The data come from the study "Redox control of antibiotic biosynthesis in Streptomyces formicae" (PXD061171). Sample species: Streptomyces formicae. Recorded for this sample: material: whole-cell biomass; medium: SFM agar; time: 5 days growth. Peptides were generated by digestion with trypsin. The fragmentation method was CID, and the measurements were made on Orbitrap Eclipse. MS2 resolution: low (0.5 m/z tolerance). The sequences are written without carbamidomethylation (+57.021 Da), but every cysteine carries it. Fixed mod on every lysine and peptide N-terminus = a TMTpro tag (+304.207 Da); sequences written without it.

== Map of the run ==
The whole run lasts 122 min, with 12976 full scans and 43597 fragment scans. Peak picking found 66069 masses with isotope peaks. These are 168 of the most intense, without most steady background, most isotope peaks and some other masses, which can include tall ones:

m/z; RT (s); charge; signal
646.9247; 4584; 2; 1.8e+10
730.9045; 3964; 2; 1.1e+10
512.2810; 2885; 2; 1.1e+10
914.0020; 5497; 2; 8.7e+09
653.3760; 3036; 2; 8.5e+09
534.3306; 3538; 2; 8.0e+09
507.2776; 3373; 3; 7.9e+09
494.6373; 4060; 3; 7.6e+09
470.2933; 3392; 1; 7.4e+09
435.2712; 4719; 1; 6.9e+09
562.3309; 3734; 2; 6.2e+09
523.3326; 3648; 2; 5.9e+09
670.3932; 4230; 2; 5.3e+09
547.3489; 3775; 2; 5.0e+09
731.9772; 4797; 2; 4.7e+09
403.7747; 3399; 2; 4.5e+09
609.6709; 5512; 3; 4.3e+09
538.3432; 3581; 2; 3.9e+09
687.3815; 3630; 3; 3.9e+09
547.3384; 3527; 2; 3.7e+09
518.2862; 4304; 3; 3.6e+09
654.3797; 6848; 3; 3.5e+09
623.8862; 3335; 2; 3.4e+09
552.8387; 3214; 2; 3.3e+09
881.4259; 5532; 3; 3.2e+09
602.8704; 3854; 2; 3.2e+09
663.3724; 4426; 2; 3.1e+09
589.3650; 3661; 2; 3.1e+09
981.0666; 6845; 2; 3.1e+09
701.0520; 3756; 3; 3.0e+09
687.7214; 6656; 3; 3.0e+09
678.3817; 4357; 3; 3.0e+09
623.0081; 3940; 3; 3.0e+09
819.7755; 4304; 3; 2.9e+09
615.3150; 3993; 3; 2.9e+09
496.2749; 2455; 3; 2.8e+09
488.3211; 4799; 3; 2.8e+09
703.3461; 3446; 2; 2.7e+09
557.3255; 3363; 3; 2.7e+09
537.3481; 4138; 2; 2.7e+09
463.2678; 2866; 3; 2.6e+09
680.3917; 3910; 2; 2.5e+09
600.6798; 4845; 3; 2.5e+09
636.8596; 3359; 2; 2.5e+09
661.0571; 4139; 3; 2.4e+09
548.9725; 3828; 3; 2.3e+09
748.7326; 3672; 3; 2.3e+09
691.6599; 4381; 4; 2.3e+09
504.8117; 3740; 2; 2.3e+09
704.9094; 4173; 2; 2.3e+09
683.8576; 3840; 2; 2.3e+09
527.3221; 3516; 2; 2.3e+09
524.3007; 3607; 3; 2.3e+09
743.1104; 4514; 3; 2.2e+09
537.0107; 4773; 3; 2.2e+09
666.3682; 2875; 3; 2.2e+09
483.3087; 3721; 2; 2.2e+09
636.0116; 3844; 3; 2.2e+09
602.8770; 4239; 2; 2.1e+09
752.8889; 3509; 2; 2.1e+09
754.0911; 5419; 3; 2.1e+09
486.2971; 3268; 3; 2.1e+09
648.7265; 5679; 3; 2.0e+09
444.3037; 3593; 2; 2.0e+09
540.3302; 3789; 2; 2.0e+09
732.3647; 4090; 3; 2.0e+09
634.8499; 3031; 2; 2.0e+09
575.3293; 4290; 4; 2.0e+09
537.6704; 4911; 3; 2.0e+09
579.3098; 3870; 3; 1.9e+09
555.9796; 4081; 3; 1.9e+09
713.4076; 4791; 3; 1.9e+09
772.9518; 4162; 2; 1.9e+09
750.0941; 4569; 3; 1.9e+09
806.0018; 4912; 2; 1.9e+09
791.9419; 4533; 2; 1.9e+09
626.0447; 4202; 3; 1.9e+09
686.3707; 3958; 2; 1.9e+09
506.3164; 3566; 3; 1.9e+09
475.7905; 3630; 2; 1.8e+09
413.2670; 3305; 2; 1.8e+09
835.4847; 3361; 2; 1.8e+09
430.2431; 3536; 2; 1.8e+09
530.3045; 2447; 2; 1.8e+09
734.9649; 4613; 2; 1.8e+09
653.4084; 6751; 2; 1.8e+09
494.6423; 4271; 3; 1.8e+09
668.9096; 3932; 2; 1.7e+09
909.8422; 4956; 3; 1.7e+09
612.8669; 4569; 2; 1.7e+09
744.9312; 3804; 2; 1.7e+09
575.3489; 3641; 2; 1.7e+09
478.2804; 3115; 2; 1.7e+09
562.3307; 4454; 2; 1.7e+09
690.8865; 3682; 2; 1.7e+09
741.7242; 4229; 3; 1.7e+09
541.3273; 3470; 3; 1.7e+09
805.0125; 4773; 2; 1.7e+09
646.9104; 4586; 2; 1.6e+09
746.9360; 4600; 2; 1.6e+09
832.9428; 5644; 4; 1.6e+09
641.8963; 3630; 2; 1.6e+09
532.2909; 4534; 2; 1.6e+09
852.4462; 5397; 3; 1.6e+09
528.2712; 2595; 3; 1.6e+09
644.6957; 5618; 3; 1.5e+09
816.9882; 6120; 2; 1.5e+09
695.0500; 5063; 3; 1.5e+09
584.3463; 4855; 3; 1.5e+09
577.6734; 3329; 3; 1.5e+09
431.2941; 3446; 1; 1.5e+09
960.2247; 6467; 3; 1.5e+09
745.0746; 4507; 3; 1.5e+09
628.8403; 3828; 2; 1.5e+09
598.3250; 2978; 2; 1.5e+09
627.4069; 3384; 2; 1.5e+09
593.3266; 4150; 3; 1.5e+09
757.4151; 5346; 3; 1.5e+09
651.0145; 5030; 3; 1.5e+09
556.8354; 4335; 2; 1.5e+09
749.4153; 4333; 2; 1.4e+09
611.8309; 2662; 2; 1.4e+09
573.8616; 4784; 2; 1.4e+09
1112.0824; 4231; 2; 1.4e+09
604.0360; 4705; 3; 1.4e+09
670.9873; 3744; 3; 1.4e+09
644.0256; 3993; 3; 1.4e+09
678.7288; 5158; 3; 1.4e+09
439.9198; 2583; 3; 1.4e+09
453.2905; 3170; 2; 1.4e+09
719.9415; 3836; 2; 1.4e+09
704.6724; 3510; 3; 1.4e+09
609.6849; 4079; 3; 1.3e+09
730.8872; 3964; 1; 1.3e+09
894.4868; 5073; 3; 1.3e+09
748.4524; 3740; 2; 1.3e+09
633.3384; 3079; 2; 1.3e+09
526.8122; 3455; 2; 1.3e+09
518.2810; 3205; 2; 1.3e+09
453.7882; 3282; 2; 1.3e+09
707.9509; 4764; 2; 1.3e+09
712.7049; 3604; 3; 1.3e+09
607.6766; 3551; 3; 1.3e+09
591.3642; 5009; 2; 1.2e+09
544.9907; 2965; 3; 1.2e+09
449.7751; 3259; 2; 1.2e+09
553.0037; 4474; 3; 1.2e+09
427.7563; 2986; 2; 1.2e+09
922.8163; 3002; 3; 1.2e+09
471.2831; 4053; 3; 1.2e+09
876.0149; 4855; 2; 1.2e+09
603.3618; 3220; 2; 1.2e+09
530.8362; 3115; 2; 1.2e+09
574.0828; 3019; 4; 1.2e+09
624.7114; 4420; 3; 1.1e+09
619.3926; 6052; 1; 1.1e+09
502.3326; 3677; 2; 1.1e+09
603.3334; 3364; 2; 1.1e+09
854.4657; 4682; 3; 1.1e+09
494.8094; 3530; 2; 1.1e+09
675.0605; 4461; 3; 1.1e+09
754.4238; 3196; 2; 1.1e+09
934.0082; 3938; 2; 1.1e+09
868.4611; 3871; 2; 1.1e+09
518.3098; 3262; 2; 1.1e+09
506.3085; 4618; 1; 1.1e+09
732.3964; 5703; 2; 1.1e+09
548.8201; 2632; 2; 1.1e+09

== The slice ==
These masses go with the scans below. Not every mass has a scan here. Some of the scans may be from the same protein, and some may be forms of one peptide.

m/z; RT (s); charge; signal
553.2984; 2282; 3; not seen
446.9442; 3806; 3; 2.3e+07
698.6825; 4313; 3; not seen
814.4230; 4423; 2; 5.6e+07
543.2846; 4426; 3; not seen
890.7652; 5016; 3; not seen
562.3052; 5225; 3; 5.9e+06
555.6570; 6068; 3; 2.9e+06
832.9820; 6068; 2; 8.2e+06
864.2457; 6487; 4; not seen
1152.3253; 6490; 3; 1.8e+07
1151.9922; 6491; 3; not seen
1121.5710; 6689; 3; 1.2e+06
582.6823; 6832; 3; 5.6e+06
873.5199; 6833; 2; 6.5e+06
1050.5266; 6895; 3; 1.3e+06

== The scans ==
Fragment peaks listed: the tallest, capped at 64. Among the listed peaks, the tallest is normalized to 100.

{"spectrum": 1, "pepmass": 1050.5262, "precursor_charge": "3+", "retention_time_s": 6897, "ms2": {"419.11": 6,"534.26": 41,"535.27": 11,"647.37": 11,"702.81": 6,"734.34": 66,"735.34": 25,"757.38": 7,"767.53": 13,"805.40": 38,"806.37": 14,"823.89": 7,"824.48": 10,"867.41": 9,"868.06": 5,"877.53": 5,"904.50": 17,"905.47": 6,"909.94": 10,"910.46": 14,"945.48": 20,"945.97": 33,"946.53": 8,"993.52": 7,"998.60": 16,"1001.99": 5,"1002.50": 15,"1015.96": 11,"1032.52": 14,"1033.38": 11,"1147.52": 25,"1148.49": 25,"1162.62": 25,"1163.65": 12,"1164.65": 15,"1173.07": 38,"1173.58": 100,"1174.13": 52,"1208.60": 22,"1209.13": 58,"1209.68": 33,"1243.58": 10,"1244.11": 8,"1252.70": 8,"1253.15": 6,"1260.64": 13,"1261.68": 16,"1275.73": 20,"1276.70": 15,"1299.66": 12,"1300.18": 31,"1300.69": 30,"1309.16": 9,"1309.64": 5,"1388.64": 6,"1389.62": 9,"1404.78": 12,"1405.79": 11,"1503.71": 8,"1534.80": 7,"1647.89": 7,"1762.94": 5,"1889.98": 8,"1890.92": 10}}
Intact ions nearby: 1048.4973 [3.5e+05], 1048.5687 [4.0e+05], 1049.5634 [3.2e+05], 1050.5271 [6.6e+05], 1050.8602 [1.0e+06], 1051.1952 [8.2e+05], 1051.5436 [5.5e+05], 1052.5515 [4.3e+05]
Likeliest peptide: AGTELTDGLLEELDGALDQVASLDEDR
Confidence in the match: 99%
Source protein: NAD-specific glutamate dehydrogenase, large form (KY5_3163c, A0A291Q8Z4)
Ion assignments: 419.11 is y3 | 534.26 is y4 | 647.37 is y5 | 734.34 is y6 | 805.40 is y7 | 904.50 is y8 | 1032.52 is y9 | 1147.52 is y10 | 1260.64 is y11 | 1388.64 is y13 | 1503.71 is y14 | 1244.11 is y23++ | 877.53 is b6 | 1162.62 is b9 | 1275.73 is b10 | 1404.78 is b11 | 702.81 is b11++ | 767.53 is b12++ | 823.89 is b13++ | 910.46 is b15++ | 1889.98 is b16 | 945.97 is b16++ | 1002.50 is b17++ | 1173.58 is b20++ | 1208.60 is b21++ | 1299.66 is b23-H2O++ or y24-H2O++ | 535.27 is y4 isotope | 735.34 is y6 isotope | 806.37 is y7 isotope | 905.47 is y8 isotope | 1033.38 is y9 isotope | 1163.65 is b9 isotope | 1276.70 is b10 isotope | 1405.79 is b11 isotope | 1890.92 is b16 isotope

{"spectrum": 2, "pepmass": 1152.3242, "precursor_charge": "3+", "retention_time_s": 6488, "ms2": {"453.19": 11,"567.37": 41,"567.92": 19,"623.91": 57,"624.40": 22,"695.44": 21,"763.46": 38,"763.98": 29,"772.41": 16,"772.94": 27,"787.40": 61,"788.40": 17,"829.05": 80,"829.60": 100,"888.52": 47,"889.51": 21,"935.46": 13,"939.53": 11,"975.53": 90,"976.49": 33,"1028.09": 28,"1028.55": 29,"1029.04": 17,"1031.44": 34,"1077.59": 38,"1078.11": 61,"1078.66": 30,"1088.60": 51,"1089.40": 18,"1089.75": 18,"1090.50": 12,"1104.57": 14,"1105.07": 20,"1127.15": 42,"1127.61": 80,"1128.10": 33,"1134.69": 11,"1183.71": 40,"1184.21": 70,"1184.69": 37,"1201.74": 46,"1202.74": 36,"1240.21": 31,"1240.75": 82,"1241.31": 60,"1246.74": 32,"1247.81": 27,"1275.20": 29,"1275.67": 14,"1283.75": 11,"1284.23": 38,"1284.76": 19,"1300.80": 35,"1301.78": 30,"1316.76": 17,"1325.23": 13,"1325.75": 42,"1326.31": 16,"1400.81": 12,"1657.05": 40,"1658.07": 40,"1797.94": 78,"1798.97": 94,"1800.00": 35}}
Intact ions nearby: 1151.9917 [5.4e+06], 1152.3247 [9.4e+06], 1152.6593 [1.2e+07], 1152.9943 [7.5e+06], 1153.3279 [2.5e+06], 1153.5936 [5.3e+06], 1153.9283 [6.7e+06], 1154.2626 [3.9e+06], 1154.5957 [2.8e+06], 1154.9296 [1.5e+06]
Likeliest peptide: GPVHPLVELPSLLPDADVVILSTPLTEATR at M+1
Confidence in the match: 90%
Source protein: D-3-phosphoglycerate dehydrogenase (KY5_5669, A0A291QGP0)
Ion assignments: 787.40 is y7 | 888.52 is y8 | 975.53 is y9 | 1088.60 is y10 | 1201.74 is y11 | 1300.80 is y12 | 1797.94 is y17 | 1105.07 is y21++ | 1275.20 is y24++ | 695.44 is b4 | 453.19 is b6++ | 567.37 is b8++ | 1246.74 is b9 | 623.91 is b9++ | 772.94 is b12++ | 1657.05 is b13 | 829.05 is b13++ | 935.46 is b15++ | 1028.55 is b17++ | 1077.59 is b18++ | 1127.61 is b19++ | 1183.71 is b20++ | 1240.21 is b21++ | 1284.23 is b22++ | 1325.23 is b23-H2O++ | 788.40 is y7 isotope | 889.51 is y8 isotope | 976.49 is y9 isotope | 1202.74 is y11 isotope | 1247.81 is b9 isotope | 1301.78 is y12 isotope | 1658.07 is b13 isotope | 1798.97 is y17 isotope

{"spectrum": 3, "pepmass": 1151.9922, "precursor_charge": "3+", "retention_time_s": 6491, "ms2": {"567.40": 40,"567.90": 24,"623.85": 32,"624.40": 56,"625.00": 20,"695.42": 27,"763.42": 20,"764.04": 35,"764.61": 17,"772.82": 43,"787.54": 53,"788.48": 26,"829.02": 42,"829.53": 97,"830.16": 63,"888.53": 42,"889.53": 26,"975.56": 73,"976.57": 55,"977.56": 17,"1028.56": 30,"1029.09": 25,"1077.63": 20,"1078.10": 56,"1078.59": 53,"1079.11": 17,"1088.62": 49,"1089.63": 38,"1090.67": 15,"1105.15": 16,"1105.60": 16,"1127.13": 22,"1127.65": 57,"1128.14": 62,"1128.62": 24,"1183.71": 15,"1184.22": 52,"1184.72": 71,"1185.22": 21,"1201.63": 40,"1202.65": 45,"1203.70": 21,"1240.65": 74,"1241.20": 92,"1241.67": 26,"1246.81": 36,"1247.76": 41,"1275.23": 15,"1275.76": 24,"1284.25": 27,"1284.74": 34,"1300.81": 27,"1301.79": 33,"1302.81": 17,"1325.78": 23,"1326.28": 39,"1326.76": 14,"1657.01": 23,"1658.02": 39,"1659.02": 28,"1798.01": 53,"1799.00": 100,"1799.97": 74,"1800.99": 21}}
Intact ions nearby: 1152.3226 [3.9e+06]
Likeliest peptide: GPVHPLVELPSLLPDADVVILSTPLTEATR
Confidence in the match: 90%
Source protein: D-3-phosphoglycerate dehydrogenase (KY5_5669, A0A291QGP0)
Ion assignments: 787.54 is y7 | 888.53 is y8 | 975.56 is y9 | 1088.62 is y10 | 1201.63 is y11 | 1300.81 is y12 | 1798.01 is y17 | 695.42 is b4 | 567.40 is b8++ | 1246.81 is b9 | 623.85 is b9++ | 1657.01 is b13 | 829.02 is b13++ | 1028.56 is b17++ | 1078.10 is b18++ | 1127.13 is b19++ | 1240.65 is b21++ | 1183.71 is b20++ or y11-H2O | 788.48 is y7 isotope | 889.53 is y8 isotope | 976.57 is y9 isotope | 1089.63 is y10 isotope

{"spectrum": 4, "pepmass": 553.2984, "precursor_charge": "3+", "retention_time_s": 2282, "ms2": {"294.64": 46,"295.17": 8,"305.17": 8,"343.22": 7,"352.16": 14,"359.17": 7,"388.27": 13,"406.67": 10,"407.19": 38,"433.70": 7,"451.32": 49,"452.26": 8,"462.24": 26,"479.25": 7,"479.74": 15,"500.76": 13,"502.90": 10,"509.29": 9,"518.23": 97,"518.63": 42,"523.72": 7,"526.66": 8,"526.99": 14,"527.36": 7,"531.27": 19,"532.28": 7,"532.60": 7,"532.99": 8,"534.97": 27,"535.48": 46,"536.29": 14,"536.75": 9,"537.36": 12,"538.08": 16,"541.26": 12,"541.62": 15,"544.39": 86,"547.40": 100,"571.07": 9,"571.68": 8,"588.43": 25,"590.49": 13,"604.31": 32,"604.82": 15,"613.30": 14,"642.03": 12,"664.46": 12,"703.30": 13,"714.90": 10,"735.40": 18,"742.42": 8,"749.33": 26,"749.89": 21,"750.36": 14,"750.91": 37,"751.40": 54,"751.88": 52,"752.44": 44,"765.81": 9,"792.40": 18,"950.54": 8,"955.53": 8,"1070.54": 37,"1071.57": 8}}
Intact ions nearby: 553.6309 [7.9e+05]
Likeliest peptide: ASGGSAGYDHK
Confidence in the match: 99%
Source protein: NAD-specific glutamate dehydrogenase, large form (KY5_3163c, A0A291Q8Z4)
Ion assignments: 451.32 is y1 | 588.43 is y2 | 294.64 is y2++ | 703.30 is y3 | 433.70 is y4++ | 462.24 is y5++ | 541.62 is y7++ | 642.03 is y10++ | 664.46 is b5 | 735.40 is b6 | 792.40 is b7 | 955.53 is b8 | 1070.54 is b9 | 604.31 is b10++ | 359.17 is b6-H2O++ | 526.99 is b9-H2O++ | 547.40 is parent-H2O+++ | 452.26 is y1 isotope | 1071.57 is b9 isotope

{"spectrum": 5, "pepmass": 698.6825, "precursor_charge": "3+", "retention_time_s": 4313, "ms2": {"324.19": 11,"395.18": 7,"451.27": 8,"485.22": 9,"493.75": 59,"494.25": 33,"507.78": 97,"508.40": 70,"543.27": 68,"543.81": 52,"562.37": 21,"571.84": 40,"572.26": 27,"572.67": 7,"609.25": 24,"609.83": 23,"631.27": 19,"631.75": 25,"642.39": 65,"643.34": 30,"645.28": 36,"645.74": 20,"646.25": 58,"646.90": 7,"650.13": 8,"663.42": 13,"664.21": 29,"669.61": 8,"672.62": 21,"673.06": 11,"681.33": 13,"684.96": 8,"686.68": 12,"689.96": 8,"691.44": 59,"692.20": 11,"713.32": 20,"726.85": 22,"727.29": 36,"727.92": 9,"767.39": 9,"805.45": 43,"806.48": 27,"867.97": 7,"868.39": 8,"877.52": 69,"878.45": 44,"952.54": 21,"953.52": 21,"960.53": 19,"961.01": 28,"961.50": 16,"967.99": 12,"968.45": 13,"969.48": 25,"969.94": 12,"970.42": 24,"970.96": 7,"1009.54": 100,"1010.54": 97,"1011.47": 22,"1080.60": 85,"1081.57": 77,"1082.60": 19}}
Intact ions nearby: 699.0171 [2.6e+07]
Likeliest peptide: QEEWHAGFYPALADR
Confidence in the match: 99%
Source protein: D-3-phosphoglycerate dehydrogenase (KY5_5669, A0A291QGP0)
Ion assignments: 642.39 is y6 | 805.45 is y7 | 952.54 is y8 | 1009.54 is y9 | 1080.60 is y10 | 609.25 is y11++ | 562.37 is b2 | 691.44 is b3 | 877.52 is b4 | 507.78 is b5++ | 543.27 is b6++ | 571.84 is b7++ | 645.28 is b8++ | 727.29 is b9++ | 960.53 is b14++ | 663.42 is a3 | 643.34 is y6 isotope | 806.48 is y7 isotope | 878.45 is b4 isotope

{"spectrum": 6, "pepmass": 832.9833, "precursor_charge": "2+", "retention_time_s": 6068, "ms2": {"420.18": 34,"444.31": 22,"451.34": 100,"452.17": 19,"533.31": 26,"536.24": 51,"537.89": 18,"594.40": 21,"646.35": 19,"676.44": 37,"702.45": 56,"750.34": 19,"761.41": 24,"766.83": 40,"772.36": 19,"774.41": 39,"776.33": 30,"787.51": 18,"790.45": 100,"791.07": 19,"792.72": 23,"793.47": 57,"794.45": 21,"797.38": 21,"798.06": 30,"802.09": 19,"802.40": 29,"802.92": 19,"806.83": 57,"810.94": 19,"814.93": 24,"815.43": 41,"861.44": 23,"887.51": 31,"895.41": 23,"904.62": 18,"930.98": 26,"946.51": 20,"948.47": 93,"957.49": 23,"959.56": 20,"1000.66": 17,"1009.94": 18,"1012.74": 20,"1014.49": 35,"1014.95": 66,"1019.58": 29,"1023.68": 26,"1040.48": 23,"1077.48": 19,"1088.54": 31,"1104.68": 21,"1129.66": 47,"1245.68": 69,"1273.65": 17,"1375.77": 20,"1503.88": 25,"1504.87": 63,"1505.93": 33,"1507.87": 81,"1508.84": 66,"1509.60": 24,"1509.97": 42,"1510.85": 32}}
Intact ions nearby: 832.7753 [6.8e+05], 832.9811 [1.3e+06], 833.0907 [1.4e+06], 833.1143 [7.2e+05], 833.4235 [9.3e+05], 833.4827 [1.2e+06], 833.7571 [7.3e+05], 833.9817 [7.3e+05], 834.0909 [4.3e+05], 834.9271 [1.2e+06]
Likeliest peptide: DLLQILETYPR
Confidence in the match: 90%
Source protein: NAD-specific glutamate dehydrogenase, large form (KY5_3163c, A0A291Q8Z4)
Ion assignments: 536.24 is y4 | 1019.58 is y8 | 1245.68 is y10 | 420.18 is b1 | 533.31 is b2 | 646.35 is b3 | 774.41 is b4 | 887.51 is b5 | 1000.66 is b6 | 1129.66 is b7 | 1375.77 is b9-H2O

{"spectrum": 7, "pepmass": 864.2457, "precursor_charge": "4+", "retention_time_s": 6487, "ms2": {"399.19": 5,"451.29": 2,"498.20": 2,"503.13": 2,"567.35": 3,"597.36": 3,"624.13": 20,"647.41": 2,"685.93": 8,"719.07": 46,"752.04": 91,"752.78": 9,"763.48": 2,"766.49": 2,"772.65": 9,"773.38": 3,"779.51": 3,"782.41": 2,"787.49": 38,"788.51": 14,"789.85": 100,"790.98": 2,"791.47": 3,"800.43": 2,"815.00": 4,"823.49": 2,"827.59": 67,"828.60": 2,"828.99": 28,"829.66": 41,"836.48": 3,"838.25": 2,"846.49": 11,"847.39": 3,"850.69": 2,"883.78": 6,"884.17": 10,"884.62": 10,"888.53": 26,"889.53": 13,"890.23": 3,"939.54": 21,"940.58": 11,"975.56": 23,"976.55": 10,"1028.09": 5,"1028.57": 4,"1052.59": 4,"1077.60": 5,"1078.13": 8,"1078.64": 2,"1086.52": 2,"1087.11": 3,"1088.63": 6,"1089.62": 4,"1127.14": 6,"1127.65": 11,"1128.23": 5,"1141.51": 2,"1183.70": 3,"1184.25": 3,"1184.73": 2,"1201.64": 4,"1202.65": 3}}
The same neutral mass as scan 3, at another charge and at about the same time. Recurring here: scan 3's b13++, b17++, b19++, y7, y8, y9, y10 and y11.
Likeliest peptide: GPVHPLVELPSLLPDADVVILSTPLTEATR
Confidence in the match: 90%
Source protein: D-3-phosphoglycerate dehydrogenase (KY5_5669, A0A291QGP0)
Ion assignments: 787.49 is y7 | 888.53 is y8 | 975.56 is y9 | 1088.63 is y10 | 1201.64 is y11 | 624.13 is b9++ | 772.65 is b12++ | 828.99 is b13++ | 1028.09 is b17++ | 1127.14 is b19++ | 788.51 is y7 isotope | 889.53 is y8 isotope | 976.55 is y9 isotope | 1089.62 is y10 isotope | 1202.65 is y11 isotope

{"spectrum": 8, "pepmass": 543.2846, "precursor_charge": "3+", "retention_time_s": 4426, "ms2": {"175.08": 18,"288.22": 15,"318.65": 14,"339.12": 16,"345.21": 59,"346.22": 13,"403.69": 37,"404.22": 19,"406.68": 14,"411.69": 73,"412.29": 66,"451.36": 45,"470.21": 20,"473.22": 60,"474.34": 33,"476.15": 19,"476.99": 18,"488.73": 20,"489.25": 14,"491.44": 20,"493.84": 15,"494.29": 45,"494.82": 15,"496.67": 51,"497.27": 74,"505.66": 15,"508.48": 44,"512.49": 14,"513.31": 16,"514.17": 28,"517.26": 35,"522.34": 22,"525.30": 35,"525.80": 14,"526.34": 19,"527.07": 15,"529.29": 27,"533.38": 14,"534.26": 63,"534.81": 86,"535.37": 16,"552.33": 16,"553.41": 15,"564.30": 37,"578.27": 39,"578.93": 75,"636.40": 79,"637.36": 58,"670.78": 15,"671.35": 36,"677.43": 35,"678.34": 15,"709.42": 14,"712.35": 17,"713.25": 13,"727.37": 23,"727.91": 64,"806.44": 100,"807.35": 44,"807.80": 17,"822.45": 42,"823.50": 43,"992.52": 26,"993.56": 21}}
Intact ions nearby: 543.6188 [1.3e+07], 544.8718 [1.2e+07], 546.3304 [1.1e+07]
Likeliest peptide: GSDLEWYQGIR
Confidence in the match: 99%
Source protein: NAD-specific glutamate dehydrogenase, large form (KY5_3163c, A0A291Q8Z4)
Ion assignments: 175.08 is y1 | 288.22 is y2 | 345.21 is y3 | 473.22 is y4 | 636.40 is y5 | 318.65 is y5++ | 822.45 is y6 | 411.69 is y6++ | 476.15 is y7++ | 564.30 is b3 | 677.43 is b4 | 806.44 is b5 | 403.69 is b5++ | 992.52 is b6 | 496.67 is b6++ | 578.27 is b7++ | 670.78 is b9++ | 727.37 is b10++ | 678.34 is b4 isotope | 807.35 is b5 isotope | 993.56 is b6 isotope

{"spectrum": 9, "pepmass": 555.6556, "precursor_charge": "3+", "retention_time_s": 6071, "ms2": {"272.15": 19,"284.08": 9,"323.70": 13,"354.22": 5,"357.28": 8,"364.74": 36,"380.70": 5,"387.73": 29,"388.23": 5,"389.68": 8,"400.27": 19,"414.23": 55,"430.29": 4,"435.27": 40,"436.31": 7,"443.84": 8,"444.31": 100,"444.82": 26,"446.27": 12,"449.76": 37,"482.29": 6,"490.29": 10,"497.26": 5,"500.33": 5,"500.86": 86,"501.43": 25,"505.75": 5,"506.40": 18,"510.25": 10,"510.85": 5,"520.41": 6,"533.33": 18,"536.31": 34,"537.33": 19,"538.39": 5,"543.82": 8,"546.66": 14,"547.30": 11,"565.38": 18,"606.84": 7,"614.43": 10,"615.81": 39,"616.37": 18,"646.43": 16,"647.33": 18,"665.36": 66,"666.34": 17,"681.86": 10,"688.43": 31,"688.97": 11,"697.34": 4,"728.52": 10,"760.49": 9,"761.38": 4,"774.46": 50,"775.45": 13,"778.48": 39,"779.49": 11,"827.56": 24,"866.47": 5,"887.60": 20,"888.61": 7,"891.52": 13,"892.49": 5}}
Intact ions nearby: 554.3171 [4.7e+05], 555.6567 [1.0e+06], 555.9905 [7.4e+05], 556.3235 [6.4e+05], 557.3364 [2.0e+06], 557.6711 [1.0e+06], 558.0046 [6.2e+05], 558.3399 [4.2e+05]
The same neutral mass as scan 6, at another charge and at about the same time. The peaks in common include scan 6's b2, b3, b4, b5 and y4.
Likeliest peptide: DLLQILETYPR
Confidence in the match: 99%
Source protein: NAD-specific glutamate dehydrogenase, large form (KY5_3163c, A0A291Q8Z4)
Ion assignments: 272.15 is y2 | 435.27 is y3 | 536.31 is y4 | 665.36 is y5 | 778.48 is y6 | 389.68 is y6++ | 891.52 is y7 | 446.27 is y7++ | 510.25 is y8++ | 533.33 is b2 | 646.43 is b3 | 774.46 is b4 | 887.60 is b5 | 444.31 is b5++ | 500.86 is b6++ | 565.38 is b7++ | 615.81 is b8++ | 697.34 is b9++ | 647.33 is y5-H2O | 380.70 is y6-H2O++ | 606.84 is b8-H2O++ | 688.43 is b9-H2O++ | 436.31 is y3 isotope | 666.34 is y5 isotope | 775.45 is b4 isotope | 779.49 is y6 isotope | 888.61 is b5 isotope | 892.49 is y7 isotope

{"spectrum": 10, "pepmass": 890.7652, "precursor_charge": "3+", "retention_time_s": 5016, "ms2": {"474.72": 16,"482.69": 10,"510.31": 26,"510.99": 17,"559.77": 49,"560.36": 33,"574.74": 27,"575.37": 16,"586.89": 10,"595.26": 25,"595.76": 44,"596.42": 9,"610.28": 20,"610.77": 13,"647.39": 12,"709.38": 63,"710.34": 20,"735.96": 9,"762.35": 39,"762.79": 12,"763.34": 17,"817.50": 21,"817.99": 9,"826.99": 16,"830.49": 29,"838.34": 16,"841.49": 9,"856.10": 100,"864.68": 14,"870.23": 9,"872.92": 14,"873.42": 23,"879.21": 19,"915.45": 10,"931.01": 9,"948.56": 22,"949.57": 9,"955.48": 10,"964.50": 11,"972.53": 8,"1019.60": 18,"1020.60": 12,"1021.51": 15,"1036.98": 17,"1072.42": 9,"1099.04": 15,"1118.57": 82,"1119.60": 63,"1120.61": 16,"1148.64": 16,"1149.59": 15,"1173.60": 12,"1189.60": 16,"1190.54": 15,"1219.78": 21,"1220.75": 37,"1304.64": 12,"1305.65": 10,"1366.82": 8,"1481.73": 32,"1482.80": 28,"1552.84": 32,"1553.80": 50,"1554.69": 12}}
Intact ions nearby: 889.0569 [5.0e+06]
Likeliest peptide: LSAADWAEAFDAPGPGTPHNEGR
Confidence in the match: 99%
Source protein: Superfamily I DNA and RNA helicase (KY5_0225c, A0A291Q149)
Ion assignments: 709.38 is y6 | 964.50 is y9 | 1021.51 is y10 | 1118.57 is y11 | 559.77 is y11++ | 1189.60 is y12 | 595.76 is y12++ | 1304.64 is y13 | 647.39 is b4 | 948.56 is b6 | 1019.60 is b7 | 1148.64 is b8 | 1366.82 is b10 | 1481.73 is b11 | 1552.84 is b12 | 931.01 is b16++ | 1099.04 is b19++ | 972.53 is b17-H2O++ | 762.35 is y15++ or b5 | 710.34 is y6 isotope | 949.57 is b6 isotope | 1020.60 is b7 isotope | 1119.60 is y11 isotope | 1190.54 is y12 isotope | 1305.65 is y13 isotope | 1482.80 is b11 isotope

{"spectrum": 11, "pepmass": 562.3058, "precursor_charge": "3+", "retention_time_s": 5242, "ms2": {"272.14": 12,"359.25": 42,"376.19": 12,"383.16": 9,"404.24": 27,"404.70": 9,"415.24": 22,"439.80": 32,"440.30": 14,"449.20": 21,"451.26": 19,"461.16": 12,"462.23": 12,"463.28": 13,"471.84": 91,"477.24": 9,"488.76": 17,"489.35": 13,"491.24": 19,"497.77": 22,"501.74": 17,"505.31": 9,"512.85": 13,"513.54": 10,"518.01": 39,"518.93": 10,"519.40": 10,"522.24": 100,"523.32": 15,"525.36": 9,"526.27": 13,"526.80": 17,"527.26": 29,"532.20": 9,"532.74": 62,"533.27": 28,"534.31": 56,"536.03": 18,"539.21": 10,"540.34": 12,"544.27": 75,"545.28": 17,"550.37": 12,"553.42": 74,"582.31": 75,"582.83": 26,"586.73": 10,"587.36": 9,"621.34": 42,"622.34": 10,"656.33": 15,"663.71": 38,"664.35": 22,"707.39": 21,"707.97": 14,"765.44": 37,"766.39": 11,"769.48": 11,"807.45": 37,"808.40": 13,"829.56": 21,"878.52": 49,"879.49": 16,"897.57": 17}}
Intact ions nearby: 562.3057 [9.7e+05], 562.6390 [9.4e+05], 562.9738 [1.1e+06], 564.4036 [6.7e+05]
Likeliest peptide: PAYEIWVYSPR
Confidence in the match: 99%
Source protein: NAD-specific glutamate dehydrogenase, large form (KY5_3163c, A0A291Q8Z4)
Ion assignments: 272.14 is y2 | 359.25 is y3 | 522.24 is y4 | 621.34 is y5 | 807.45 is y6 | 404.24 is y6++ | 525.36 is y8++ | 765.44 is b4 | 878.52 is b5 | 439.80 is b5++ | 532.74 is b6++ | 582.31 is b7++ | 663.71 is b8++ | 707.39 is b9++ | 505.31 is y4-NH3 | 523.32 is y4 isotope | 622.34 is y5 isotope | 766.39 is b4 isotope | 808.40 is y6 isotope | 879.49 is b5 isotope

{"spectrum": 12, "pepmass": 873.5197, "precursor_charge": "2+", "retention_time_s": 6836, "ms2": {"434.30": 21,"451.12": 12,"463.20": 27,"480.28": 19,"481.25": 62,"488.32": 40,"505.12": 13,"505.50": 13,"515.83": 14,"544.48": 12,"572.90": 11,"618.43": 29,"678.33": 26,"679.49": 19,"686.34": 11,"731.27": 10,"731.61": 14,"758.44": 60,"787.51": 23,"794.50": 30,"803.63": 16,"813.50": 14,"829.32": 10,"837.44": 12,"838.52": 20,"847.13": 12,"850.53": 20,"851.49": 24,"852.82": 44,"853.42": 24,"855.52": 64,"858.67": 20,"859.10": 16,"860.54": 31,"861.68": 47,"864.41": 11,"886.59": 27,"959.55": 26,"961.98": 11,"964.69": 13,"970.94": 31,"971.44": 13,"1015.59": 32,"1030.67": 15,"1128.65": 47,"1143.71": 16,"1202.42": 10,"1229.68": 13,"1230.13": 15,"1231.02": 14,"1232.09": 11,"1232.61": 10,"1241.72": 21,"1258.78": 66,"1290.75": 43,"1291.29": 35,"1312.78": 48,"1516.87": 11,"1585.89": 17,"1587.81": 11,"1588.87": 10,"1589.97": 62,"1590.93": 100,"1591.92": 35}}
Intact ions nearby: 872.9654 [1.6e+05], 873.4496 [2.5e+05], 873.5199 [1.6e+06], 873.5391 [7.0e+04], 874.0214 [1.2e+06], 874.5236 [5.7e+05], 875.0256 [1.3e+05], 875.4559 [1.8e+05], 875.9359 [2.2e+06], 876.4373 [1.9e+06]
Likeliest peptide: EAILEVAIDLVTR
Confidence in the match: 99%
Source protein: Transcriptional regulator, TetR family (KY5_4496c, A0A291QDF3)
Ion assignments: 488.32 is y4 | 787.51 is y7 | 886.59 is y8 | 1015.59 is y9 | 1128.65 is y10 | 1241.72 is y11 | 1312.78 is y12 | 434.30 is b1 | 618.43 is b3 | 731.61 is b4 | 860.54 is b5 | 959.55 is b6 | 1030.67 is b7 | 1143.71 is b8 | 1258.78 is b9 | 864.41 is parent-H2O++

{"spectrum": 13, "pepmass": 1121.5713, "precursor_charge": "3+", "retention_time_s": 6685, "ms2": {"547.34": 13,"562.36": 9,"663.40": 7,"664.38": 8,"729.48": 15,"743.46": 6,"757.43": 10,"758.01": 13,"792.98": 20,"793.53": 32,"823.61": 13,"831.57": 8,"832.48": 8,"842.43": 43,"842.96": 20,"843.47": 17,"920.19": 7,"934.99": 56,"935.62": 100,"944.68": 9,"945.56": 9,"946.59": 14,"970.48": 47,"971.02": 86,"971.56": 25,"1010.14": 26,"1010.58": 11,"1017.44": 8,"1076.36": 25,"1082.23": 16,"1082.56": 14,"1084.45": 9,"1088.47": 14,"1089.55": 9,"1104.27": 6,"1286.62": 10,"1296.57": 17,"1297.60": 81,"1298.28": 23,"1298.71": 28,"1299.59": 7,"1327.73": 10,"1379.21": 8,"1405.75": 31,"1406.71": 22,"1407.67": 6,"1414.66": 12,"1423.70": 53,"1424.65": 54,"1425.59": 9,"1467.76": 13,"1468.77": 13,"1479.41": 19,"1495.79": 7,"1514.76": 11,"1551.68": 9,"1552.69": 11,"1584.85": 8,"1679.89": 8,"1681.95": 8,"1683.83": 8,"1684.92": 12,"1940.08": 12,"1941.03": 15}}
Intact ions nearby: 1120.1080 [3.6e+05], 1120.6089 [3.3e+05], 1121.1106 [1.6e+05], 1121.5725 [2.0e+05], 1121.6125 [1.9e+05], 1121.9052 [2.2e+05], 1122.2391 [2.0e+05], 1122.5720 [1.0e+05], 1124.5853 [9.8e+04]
Likeliest peptide: EIPVVEAGLDWAVQGAPELSQVYAEASET
Confidence in the match: 90%
Source protein: DUF3806 domain-containing protein (KY5_6688, A0A291QJM2)
Ion assignments: 1084.45 is y10 | 1423.70 is y13 | 1551.68 is y15 | 1679.89 is y16 | 547.34 is b2 | 743.46 is b4 | 842.43 is b5 | 1327.73 is b10 | 664.38 is b10++ | 757.43 is b11++ | 1584.85 is b12 | 792.98 is b12++ | 1683.83 is b13 | 934.99 is b15++ | 1940.08 is b16 | 971.02 is b16++ | 1297.60 is b22++ | 1379.21 is b23++ | 1414.66 is b24++ | 1514.76 is b26++ | 831.57 is y16-H2O++ | 1495.79 is b11-H2O | 1424.65 is y13 isotope | 1941.03 is b16 isotope

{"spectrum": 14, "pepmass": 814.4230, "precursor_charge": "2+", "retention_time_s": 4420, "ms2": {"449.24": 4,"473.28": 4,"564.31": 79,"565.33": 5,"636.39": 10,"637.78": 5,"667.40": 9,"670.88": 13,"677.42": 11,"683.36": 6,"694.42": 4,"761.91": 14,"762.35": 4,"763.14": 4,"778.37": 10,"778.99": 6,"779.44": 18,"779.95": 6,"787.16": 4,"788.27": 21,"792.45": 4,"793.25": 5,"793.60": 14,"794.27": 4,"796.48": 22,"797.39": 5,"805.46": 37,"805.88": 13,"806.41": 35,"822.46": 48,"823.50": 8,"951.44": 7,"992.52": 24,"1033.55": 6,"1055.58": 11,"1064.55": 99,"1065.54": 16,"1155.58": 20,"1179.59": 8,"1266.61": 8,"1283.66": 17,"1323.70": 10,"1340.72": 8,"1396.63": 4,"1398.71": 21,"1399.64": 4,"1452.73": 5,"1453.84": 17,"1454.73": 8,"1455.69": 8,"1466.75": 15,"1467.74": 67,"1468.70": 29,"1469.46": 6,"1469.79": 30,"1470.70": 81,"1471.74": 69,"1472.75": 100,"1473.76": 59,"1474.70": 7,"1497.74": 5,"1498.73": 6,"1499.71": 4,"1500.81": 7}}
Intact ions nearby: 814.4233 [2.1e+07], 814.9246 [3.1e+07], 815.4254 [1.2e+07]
Same neutral mass as scan 8, at another charge and at about the same time. Shared peaks include that scan's b3, b4, b6, y4, y5 and y6.
Likeliest peptide: GSDLEWYQGIR
Confidence in the match: 99%
Source protein: NAD-specific glutamate dehydrogenase, large form (KY5_3163c, A0A291Q8Z4)
Ion assignments: 473.28 is y4 | 636.39 is y5 | 822.46 is y6 | 951.44 is y7 | 1064.55 is y8 | 1179.59 is y9 | 1266.61 is y10 | 449.24 is b2 | 564.31 is b3 | 677.42 is b4 | 992.52 is b6 | 1155.58 is b7 | 1283.66 is b8 | 1340.72 is b9 | 1453.84 is b10 | 1323.70 is b9-NH3 | 805.46 is parent-H2O++ | 565.33 is b3 isotope | 823.50 is y6 isotope | 1065.54 is y8 isotope | 1454.73 is b10 isotope

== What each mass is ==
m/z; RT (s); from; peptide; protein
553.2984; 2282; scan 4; ASGGSAGYDHK; NAD-specific glutamate dehydrogenase, large form (A0A291Q8Z4)
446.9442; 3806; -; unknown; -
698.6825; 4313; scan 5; QEEWHAGFYPALADR; D-3-phosphoglycerate dehydrogenase (A0A291QGP0)
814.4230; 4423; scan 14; GSDLEWYQGIR; NAD-specific glutamate dehydrogenase, large form (A0A291Q8Z4)
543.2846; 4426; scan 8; GSDLEWYQGIR; NAD-specific glutamate dehydrogenase, large form (A0A291Q8Z4)
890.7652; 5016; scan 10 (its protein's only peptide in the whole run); LSAADWAEAFDAPGPGTPHNEGR; Superfamily I DNA and RNA helicase (A0A291Q149) (rests on one peptide)
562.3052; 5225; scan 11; PAYEIWVYSPR; NAD-specific glutamate dehydrogenase, large form (A0A291Q8Z4)
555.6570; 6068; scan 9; DLLQILETYPR; NAD-specific glutamate dehydrogenase, large form (A0A291Q8Z4)
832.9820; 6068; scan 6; DLLQILETYPR; NAD-specific glutamate dehydrogenase, large form (A0A291Q8Z4)
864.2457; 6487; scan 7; GPVHPLVELPSLLPDADVVILSTPLTEATR; D-3-phosphoglycerate dehydrogenase (A0A291QGP0)
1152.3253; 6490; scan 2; GPVHPLVELPSLLPDADVVILSTPLTEATR at M+1; D-3-phosphoglycerate dehydrogenase (A0A291QGP0)
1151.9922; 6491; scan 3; GPVHPLVELPSLLPDADVVILSTPLTEATR; D-3-phosphoglycerate dehydrogenase (A0A291QGP0)
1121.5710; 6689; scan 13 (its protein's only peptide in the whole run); EIPVVEAGLDWAVQGAPELSQVYAEASET; DUF3806 domain-containing protein (A0A291QJM2) (rests on one peptide)
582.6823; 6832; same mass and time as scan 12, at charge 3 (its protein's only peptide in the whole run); EAILEVAIDLVTR; Transcriptional regulator, TetR family (A0A291QDF3) (rests on one peptide)
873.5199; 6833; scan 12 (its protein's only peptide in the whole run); EAILEVAIDLVTR; Transcriptional regulator, TetR family (A0A291QDF3) (rests on one peptide)
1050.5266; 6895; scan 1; AGTELTDGLLEELDGALDQVASLDEDR; NAD-specific glutamate dehydrogenase, large form (A0A291Q8Z4)

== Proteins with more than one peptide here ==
- Scans 1, 4, 6, 8, 9, 11 and 14: 5 peptides of NAD-specific glutamate dehydrogenase, large form (KY5_3163c, A0A291Q8Z4). These scans cover residues 393-403, 749-775, 822-832, 973-983 and 1482-1492 of its 1647 residues.
- Scans 2, 3, 5 and 7: 2 peptides of D-3-phosphoglycerate dehydrogenase (KY5_5669, A0A291QGP0). These scans cover residues 128-142 and 181-210 of its 317 residues.